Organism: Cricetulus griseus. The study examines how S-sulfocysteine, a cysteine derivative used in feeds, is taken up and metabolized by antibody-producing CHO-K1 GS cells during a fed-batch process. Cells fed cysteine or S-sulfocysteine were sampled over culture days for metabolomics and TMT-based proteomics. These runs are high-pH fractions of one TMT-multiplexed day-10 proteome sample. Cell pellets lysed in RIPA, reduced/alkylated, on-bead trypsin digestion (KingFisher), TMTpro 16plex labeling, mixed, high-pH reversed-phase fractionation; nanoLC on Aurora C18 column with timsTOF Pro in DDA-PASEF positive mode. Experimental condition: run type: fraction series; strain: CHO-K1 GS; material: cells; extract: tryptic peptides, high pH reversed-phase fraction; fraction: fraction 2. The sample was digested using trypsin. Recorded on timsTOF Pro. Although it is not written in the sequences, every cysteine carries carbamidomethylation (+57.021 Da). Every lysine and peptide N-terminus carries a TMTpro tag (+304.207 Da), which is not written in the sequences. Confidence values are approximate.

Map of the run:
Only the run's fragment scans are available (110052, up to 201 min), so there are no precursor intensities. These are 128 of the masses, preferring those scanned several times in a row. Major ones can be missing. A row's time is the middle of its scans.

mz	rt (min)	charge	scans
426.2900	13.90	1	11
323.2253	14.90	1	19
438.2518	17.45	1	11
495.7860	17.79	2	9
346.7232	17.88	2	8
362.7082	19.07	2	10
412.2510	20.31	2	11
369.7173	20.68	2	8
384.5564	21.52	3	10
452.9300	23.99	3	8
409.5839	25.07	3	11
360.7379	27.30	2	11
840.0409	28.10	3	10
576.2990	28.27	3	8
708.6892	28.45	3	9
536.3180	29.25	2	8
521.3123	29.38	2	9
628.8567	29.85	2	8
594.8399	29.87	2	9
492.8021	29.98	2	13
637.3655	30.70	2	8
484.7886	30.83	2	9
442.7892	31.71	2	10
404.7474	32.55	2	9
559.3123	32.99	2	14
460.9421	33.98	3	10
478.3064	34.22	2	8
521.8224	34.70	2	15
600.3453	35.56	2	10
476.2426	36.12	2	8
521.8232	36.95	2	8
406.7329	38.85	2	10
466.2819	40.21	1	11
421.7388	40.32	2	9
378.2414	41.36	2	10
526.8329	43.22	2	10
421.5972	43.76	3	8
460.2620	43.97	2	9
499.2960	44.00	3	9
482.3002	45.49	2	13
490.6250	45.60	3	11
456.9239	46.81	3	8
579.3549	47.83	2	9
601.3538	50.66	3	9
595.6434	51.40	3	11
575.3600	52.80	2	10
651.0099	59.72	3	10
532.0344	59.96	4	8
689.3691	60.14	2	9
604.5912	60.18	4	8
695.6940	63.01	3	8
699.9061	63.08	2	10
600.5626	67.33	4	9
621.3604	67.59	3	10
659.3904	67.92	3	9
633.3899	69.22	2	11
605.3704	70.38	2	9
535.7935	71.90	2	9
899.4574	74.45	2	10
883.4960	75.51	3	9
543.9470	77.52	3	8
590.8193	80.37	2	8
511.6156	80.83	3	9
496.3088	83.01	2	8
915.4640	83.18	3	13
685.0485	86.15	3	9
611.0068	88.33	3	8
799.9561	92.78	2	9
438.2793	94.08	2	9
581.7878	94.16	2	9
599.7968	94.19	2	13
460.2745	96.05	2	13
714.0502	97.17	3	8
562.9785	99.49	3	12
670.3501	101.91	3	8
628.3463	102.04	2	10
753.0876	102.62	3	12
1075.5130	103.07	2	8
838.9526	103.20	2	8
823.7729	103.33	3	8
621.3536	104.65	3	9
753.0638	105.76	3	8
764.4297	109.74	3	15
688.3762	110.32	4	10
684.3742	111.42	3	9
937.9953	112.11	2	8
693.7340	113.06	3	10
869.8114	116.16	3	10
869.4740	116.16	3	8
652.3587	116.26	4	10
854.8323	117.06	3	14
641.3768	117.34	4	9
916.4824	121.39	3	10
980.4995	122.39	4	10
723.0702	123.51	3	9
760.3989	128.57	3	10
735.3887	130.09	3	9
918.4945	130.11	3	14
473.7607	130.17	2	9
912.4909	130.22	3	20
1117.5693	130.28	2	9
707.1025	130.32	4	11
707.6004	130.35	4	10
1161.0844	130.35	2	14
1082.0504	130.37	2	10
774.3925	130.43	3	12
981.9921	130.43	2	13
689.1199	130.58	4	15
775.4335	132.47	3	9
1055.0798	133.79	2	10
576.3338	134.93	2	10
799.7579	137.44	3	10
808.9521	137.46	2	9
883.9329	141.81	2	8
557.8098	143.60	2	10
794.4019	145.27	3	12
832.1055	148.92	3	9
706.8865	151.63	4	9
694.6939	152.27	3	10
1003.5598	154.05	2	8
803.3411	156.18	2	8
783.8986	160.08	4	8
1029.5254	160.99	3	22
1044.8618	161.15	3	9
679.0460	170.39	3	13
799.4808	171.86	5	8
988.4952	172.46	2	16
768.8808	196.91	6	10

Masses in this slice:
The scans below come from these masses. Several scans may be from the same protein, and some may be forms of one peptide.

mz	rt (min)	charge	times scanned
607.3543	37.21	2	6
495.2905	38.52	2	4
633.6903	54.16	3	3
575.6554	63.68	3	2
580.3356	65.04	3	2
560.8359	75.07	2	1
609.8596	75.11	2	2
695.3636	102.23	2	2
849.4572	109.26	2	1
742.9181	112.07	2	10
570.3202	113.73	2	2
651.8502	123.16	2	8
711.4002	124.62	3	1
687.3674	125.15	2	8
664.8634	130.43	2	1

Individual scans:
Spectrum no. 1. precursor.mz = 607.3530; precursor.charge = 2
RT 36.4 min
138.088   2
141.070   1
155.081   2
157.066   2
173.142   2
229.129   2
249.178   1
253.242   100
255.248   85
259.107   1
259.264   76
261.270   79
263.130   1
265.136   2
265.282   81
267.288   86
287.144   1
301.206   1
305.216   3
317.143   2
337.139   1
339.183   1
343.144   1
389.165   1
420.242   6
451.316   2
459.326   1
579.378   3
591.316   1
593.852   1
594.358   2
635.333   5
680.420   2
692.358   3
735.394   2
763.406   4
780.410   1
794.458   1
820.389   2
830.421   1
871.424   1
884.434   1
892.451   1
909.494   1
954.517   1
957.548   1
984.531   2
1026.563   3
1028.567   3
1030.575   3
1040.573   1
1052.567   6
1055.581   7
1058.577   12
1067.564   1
Ions assigned: none made
Likeliest peptide: none found

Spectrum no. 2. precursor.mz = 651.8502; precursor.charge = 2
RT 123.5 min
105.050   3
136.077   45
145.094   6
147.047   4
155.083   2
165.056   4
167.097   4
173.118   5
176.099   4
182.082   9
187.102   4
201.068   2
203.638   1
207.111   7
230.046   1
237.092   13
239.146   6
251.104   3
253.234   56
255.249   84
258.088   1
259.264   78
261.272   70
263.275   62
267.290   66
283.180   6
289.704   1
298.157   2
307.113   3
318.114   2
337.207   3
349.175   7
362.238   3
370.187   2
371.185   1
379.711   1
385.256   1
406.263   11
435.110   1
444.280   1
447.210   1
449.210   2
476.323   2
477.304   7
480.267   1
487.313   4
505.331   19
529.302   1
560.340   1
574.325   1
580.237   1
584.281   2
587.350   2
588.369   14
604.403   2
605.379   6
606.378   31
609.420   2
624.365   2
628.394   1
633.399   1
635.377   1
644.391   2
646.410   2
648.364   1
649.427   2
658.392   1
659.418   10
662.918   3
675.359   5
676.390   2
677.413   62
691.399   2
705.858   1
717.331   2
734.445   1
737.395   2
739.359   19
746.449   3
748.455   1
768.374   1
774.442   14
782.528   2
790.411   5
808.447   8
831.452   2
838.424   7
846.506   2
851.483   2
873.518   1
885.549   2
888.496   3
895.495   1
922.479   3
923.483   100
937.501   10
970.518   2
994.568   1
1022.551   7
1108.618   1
Ions assigned: imm Y = 136.077; y1 = 182.082; int. AMD = 318.114; b1 = 406.263; b2 = 505.331; b3-H2O = 588.369; b3 = 606.378; b4 = 677.413; b5 = 808.447; b6 = 923.483; b7 = 1022.551
Likeliest peptide: TVTAMDVVY 99%

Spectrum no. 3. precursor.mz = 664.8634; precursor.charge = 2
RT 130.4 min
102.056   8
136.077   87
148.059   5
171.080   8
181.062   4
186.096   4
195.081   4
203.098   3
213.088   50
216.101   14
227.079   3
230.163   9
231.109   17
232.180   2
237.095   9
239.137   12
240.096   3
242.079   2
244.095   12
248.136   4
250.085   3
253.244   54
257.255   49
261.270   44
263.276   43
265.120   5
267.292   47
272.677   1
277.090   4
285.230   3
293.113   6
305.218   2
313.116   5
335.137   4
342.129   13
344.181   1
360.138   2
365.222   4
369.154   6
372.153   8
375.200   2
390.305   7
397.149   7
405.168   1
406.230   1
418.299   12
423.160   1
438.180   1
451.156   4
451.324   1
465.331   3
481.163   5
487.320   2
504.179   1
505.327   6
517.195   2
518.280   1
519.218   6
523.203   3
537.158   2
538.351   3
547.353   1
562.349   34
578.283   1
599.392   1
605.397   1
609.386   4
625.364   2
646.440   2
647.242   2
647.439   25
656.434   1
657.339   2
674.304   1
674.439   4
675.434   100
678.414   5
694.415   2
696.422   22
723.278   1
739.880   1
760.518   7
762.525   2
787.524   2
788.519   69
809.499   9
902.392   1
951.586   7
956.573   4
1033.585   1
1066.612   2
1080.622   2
Ions assigned: y1-H2O = 102.056; imm Y = 136.077; y3-H2O = 360.138; a1 = 390.305; b1 = 418.299; b2-H2O = 487.320; b2 = 505.327; y4-H2O = 523.203; b3 = 562.349; a4 = 647.439; b4 = 675.434; a5 = 760.518; b5 = 788.519; b6 = 951.586; b7 = 1080.622
Likeliest peptide: ISGLIYEET 98%

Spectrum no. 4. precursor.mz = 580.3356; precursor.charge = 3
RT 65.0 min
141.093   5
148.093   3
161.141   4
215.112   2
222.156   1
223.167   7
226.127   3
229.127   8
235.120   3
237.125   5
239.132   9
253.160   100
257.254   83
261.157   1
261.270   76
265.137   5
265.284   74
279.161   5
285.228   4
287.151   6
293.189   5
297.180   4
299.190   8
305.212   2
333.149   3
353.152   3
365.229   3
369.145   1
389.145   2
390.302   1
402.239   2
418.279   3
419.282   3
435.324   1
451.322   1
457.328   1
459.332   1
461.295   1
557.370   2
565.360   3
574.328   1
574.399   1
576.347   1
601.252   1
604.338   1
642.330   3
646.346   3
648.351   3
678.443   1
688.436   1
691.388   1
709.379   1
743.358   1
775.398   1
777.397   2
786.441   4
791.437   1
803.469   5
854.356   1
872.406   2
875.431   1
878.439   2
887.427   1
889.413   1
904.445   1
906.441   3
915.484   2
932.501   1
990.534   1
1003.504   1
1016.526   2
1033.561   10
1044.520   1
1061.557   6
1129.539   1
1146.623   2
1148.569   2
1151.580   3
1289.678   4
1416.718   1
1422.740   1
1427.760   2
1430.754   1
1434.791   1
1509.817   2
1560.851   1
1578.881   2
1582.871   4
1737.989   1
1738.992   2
Ions assigned: cleaved tag = 305.212; a1 = 390.302; b4^2 = 402.239; y1 = 451.322; b2-NH3 = 557.370; y2 = 565.360; prec-H2O^3 = 574.328; b2 = 574.399; y3 = 678.443; b3 = 688.436; b4-NH3 = 786.441; b4 = 803.469; b5-NH3 = 915.484; b5 = 932.501; y6-H2O = 1033.561; b6-NH3 = 1044.520; b6 = 1061.557; y7-NH3 = 1148.569; prec = 1738.992
Likeliest peptide: IRNDEELNK 90%

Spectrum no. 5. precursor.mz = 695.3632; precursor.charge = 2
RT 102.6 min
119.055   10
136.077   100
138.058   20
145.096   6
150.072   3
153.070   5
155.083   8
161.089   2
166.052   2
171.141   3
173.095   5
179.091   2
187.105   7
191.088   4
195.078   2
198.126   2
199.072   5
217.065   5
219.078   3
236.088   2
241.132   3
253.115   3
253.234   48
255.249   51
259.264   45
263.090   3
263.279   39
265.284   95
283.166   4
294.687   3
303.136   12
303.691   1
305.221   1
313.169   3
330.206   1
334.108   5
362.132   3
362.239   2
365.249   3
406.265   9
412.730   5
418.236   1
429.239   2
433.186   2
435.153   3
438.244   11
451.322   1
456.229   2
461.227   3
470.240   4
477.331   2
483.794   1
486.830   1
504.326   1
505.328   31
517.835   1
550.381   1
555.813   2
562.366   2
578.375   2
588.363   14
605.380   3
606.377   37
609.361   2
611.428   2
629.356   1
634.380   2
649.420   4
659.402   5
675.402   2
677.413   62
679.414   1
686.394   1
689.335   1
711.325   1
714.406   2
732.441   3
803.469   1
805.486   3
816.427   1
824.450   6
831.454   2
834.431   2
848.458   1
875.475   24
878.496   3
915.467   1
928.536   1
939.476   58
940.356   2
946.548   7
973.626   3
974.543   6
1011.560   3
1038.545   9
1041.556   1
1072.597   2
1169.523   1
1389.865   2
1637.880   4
Relative to scan 2, this peptide measures about 87.03 Da heavier. The peaks in common include scan 2's b1, b2, b3 and b4.
Ions assigned: imm Y = 136.077; y2 = 253.115; int. AM[Oxidation]D = 334.108; b1 = 406.265; int. TAM[Oxidation]D = 435.153; a2 = 477.331; b2 = 505.328; b3-H2O = 588.363; b3 = 606.377; a4 = 649.420; b4-H2O = 659.402; b4 = 677.413; b5 = 824.450; b6-CH4SO = 875.475; b6 = 939.476; b7-CH4SO = 974.543; b7 = 1038.545
Likeliest peptide: TVTAM[Oxidation]DVVYA 99%

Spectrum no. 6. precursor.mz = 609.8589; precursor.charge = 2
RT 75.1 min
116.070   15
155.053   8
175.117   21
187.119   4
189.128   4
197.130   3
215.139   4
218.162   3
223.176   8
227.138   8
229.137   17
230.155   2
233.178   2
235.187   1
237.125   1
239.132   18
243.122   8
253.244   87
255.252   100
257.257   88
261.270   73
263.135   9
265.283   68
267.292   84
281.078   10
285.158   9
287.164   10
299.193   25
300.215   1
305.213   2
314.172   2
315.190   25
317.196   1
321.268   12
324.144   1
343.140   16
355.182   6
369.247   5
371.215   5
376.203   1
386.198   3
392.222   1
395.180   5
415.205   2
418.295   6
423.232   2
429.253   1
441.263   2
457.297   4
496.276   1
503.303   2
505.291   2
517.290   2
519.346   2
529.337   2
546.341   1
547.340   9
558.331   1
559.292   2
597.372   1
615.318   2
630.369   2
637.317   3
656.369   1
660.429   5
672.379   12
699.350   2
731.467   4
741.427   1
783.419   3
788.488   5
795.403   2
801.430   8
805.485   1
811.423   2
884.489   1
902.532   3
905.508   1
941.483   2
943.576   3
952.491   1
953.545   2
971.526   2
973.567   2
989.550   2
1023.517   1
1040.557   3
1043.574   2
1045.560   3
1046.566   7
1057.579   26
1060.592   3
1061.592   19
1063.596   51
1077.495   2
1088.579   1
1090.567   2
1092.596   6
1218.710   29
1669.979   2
Ions assigned: y1 = 175.117; cleaved tag = 305.213; y3 = 317.196; b1 = 418.295; a2 = 519.346; b2-H2O = 529.337; b2 = 547.340; y6 = 559.292; b3 = 660.429; y7 = 672.379; b4 = 731.467; y8-H2O = 783.419; b5 = 788.488; y8 = 801.430; b6 = 902.532; b7 = 973.567; prec = 1218.710
Likeliest peptide: LELAGNAAR 90%

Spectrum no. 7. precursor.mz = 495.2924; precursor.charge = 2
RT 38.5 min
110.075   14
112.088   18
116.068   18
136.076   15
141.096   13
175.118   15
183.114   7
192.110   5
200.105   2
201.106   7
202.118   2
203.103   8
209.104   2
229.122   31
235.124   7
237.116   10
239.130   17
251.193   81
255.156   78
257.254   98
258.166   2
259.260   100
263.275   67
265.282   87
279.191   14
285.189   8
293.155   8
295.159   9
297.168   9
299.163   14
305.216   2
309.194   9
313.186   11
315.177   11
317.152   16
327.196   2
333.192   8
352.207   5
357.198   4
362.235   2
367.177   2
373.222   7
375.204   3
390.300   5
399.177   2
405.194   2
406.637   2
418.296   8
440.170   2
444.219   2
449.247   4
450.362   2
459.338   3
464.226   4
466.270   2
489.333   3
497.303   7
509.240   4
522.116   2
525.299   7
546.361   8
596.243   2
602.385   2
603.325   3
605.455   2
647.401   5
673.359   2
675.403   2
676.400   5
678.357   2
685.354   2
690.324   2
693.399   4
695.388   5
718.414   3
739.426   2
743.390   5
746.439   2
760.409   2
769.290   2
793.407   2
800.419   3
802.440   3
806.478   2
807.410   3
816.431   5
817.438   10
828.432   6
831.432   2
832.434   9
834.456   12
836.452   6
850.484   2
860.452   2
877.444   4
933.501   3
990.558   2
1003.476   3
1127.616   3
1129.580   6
Ions assigned: imm R-NH3 = 112.088; y1 = 175.118; y3-H2O = 297.168; cleaved tag = 305.216; y3 = 315.177; a1 = 390.300; b1 = 418.296; y4 = 444.219; b2 = 489.333; b3 = 546.361; a4 = 647.401; b4 = 675.403; b5 = 746.439
Likeliest peptide: IAGEAS[Dehydrated]R 40%

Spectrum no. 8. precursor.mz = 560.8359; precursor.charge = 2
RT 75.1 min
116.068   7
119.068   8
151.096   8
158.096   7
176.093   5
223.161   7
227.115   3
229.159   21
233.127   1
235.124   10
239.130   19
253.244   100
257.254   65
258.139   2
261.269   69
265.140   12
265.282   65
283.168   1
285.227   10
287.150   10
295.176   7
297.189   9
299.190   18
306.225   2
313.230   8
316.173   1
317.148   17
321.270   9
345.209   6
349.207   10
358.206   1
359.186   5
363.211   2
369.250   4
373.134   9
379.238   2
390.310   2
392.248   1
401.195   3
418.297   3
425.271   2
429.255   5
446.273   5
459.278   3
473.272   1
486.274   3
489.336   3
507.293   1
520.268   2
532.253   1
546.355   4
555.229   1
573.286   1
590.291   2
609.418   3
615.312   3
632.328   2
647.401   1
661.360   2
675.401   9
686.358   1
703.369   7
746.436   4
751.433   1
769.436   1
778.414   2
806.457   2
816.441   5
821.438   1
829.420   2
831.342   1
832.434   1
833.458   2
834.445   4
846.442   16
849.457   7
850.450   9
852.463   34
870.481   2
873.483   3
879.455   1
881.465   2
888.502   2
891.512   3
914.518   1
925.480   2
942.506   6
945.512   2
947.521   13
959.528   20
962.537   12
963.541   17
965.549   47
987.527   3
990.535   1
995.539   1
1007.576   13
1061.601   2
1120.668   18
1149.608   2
Ions assigned: y3-NH3 = 358.206; a1 = 390.310; b1 = 418.297; y4 = 446.273; b7-H2O^2 = 486.274; b2 = 489.336; b3 = 546.355; y6-NH3 = 615.312; y6 = 632.328; a4 = 647.401; b4 = 675.401; y7-NH3 = 686.358; y7 = 703.369; b5 = 746.436; b6 = 833.458; prec = 1120.668
Likeliest peptide: IAGEASRL 75%

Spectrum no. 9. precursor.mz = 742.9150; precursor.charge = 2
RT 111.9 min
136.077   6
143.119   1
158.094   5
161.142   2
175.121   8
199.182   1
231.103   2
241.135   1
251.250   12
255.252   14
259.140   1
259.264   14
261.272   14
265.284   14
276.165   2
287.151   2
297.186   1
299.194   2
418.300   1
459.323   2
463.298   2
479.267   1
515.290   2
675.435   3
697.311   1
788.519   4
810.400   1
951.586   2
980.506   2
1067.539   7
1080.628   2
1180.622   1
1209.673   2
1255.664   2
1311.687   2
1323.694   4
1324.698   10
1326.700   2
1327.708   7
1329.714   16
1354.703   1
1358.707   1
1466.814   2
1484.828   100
Compared with scan 3, this peptide measures about 156.10 Da heavier. Shared peaks include that scan's b1, b4, b5, b6 and b7.
Ions assigned: imm Y = 136.077; y1-NH3 = 158.094; y1 = 175.121; y2-NH3 = 259.140; y2 = 276.165; b1 = 418.300; b4 = 675.435; y5 = 697.311; b5 = 788.519; y6 = 810.400; b6 = 951.586; y8 = 980.506; y9 = 1067.539; b7 = 1080.628; b8 = 1209.673; prec = 1484.828
Likeliest peptide: ISGLIYEETR 99%

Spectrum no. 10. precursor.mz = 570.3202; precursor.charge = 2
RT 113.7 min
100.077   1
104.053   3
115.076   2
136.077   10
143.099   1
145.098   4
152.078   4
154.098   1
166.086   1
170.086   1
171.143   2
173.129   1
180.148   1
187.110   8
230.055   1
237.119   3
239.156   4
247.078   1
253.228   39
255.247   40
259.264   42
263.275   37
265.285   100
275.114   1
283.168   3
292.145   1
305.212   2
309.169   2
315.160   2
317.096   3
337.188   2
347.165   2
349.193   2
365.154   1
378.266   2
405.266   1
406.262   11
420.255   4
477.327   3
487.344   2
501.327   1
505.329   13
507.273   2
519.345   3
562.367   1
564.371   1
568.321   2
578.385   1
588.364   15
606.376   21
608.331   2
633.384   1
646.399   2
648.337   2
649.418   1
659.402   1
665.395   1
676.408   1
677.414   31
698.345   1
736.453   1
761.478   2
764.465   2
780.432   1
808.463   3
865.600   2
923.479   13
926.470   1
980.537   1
Compared with scan 2, this peptide measures about 163.06 Da lighter. Recurring here: that scan's b1, b2, b3, b4 and b6.
Ions assigned: y1-H2O = 100.077; imm M = 104.053; cleaved tag = 305.212; a1 = 378.266; b1 = 406.262; b2 = 505.329; a3 = 578.385; b3-H2O = 588.364; b3 = 606.376; a4 = 649.418; b4-H2O = 659.402; b4 = 677.414; b6 = 923.479
Likeliest peptide: TVTAMDVV 85%

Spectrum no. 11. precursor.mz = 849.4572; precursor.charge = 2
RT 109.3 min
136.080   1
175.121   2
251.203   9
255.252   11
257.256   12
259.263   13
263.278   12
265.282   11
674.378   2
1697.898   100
Ions assigned: y1 = 175.121; y6 = 674.378; prec = 1697.898
Likeliest peptide: VYGVEGDLSEVAR 60%

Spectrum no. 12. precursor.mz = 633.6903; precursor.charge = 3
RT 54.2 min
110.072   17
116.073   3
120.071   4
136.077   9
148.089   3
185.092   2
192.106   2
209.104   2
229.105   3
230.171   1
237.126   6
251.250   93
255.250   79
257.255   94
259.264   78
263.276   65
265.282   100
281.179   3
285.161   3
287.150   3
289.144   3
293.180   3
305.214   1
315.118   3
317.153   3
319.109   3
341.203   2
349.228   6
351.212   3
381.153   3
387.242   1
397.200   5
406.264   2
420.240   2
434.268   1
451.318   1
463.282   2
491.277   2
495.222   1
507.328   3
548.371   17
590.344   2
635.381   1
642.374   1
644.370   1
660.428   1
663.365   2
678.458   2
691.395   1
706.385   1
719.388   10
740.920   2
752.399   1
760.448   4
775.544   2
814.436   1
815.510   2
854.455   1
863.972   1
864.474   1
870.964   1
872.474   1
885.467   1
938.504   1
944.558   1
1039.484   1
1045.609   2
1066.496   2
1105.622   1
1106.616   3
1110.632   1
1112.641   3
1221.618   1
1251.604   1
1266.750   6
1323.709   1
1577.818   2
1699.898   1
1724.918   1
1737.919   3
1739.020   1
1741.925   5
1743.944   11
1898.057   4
Ions assigned: imm H = 110.072; imm Y = 136.077; cleaved tag = 305.214; b1 = 420.240; a2 = 463.282; b2 = 491.277; b3 = 590.344; y3 = 678.458; b4 = 691.395; y4 = 815.510; b5 = 854.455; y5 = 944.558; y6 = 1045.609; b8 = 1221.618; b10 = 1724.918
Likeliest peptide: DAVTYTEHAKR 90%

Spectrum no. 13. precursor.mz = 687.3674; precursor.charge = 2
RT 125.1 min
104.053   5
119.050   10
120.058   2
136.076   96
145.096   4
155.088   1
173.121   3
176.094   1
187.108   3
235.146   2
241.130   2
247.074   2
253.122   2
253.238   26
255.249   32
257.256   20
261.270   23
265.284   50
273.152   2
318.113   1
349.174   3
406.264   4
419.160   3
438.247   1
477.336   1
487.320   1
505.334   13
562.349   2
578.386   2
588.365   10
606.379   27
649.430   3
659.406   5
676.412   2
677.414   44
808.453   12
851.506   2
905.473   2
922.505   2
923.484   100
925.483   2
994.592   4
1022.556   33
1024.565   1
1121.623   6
Against scan 5, the neutral mass is about 15.99 Da lighter. Shared peaks include that scan's b1, b2, b3, b4 and y2. Shifted by that mass: that scan's b5 to 808.453, b6 to 923.484, b7 to 1022.556.
Ions assigned: imm M = 104.053; imm Y = 136.076; int. MD = 247.074; y2 = 253.122; int. AMD = 318.113; b1 = 406.264; int. TAMD = 419.160; a2 = 477.336; b2-H2O = 487.320; b2 = 505.334; a3 = 578.386; b3-H2O = 588.365; b3 = 606.379; b4-H2O = 659.406; b4 = 677.414; b5 = 808.453; b6-H2O = 905.473; b6 = 923.484; b7 = 1022.556; b8 = 1121.623
Likeliest peptide: TVTAMDVVYA 99%

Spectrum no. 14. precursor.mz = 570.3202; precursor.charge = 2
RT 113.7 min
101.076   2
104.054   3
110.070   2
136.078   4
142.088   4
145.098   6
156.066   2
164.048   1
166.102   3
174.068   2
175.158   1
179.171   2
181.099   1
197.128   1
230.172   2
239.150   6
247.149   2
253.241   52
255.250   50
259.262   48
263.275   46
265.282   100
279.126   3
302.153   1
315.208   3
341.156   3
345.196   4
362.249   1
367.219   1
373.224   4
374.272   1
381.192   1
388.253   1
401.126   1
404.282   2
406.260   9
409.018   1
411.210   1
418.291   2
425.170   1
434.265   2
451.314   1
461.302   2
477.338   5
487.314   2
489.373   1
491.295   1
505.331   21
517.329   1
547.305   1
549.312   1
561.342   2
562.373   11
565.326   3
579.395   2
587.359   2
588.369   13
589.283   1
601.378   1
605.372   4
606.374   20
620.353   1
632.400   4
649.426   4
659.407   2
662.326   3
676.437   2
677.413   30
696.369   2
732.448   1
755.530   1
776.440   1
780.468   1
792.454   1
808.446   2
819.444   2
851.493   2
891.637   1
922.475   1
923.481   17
Same precursor as scan 10 and at about the same time. Shared peaks include scan 10's b1, b2, b3, b4 and b6.
Ions assigned: imm M = 104.054; b1 = 406.260; a2 = 477.338; b2-H2O = 487.314; b2 = 505.331; b3-H2O = 588.369; b3 = 606.374; b4-H2O = 659.407; b4 = 677.413; b5 = 808.446; b6 = 923.481
Likeliest peptide: TVTAMDVV 75%

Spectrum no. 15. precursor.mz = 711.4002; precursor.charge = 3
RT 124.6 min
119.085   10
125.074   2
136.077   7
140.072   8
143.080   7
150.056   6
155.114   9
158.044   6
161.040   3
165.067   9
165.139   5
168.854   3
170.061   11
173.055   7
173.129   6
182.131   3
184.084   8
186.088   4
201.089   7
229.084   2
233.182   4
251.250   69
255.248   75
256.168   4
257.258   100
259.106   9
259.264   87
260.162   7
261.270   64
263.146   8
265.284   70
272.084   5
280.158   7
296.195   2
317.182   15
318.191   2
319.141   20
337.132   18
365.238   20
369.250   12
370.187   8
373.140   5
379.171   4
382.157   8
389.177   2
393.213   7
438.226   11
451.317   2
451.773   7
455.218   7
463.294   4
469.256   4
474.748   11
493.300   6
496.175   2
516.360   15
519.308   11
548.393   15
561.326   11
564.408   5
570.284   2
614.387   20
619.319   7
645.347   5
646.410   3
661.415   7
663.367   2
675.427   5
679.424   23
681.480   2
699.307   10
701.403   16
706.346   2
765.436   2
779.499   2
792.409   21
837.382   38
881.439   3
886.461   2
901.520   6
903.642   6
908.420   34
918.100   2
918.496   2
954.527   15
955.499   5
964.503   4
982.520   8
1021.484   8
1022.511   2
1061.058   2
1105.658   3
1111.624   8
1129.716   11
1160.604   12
Ions assigned: imm Y = 136.077; y1 = 451.317; b2 = 493.300; y2 = 614.387; y3 = 701.403; b6 = 837.382; y5 = 901.520; b7 = 908.420; b8 = 1021.484
Likeliest peptide: STGDGDALPLSLSYK 90%

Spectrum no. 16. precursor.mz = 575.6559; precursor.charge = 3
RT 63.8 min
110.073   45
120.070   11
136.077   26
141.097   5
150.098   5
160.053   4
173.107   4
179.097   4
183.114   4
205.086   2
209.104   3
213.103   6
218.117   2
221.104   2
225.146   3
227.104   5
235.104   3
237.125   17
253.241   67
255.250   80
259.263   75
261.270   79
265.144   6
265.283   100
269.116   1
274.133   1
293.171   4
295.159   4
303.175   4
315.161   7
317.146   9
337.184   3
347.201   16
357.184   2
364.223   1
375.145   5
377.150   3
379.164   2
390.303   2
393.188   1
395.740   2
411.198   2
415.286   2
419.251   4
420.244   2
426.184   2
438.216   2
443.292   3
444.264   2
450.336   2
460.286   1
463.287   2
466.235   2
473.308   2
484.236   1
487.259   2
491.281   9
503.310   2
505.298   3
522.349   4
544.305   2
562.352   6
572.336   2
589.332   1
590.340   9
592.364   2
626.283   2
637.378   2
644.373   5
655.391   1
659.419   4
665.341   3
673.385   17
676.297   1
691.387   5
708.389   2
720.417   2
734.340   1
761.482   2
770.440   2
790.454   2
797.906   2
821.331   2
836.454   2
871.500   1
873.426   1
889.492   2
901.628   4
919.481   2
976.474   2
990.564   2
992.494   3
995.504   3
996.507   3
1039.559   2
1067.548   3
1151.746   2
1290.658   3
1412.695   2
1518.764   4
Ions assigned: imm H = 110.073; imm Y = 136.077; b1 = 420.244; a2 = 463.287; b2 = 491.281; a3 = 562.352; b3-H2O = 572.336; y3 = 659.419; b4-H2O = 673.385; b5-H2O = 836.454; y5 = 871.500; b6-H2O = 919.481
Likeliest peptide: DAVTYT[Dehydrated]EHAK 50%; DAVT[Dehydrated]YTEHAK 20%
Too few site-determining ions to place the modification firmly.

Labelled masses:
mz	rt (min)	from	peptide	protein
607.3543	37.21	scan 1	unknown	-
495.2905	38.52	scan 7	IAGEAS[Dehydrated]R (only a guess)	a variant or close relative of Histone H4 (G3HPV6), if the peptide is right
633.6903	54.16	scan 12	DAVTYTEHAKR	Histone H4 (G3HPV6)
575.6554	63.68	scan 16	DAVTYT[Dehydrated]EHAK (only a guess)	Histone H4 (G3HPV6), if the peptide is right
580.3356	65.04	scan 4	IRNDEELNK	Histone H4 (G3HPV6)
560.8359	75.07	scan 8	IAGEASRL (uncertain)	a variant or close relative of Histone H4 (G3HPV6), if the peptide is right
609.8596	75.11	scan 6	LELAGNAAR	Histone H4 (G3HPV6)
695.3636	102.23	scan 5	TVTAM[Oxidation]DVVYA	Histone H4 (G3HPV6)
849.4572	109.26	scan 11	VYGVEGDLSEVAR (uncertain)	Mvd, if the peptide is right
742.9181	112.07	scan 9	ISGLIYEETR	Histone H4 (G3HPV6)
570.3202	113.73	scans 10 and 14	TVTAMDVV	Histone H4 (G3HPV6)
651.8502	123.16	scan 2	TVTAMDVVY	Histone H4 (G3HPV6)
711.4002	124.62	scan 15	STGDGDALPLSLSYK	Mvd
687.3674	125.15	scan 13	TVTAMDVVYA	Histone H4 (G3HPV6)
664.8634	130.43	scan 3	ISGLIYEET	Histone H4 (G3HPV6)

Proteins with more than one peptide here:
- Scans 2, 3, 4, 5, 6, 9, 10, 12 and 13: 8 peptides of Histone H4 (I79_012827, G3HPV6). These scans cover residues 64-72, 88-96, 206-215, 228-238 and 240-249 of its 262 residues. Scans 7, 8, 14 and 16 may belong here too.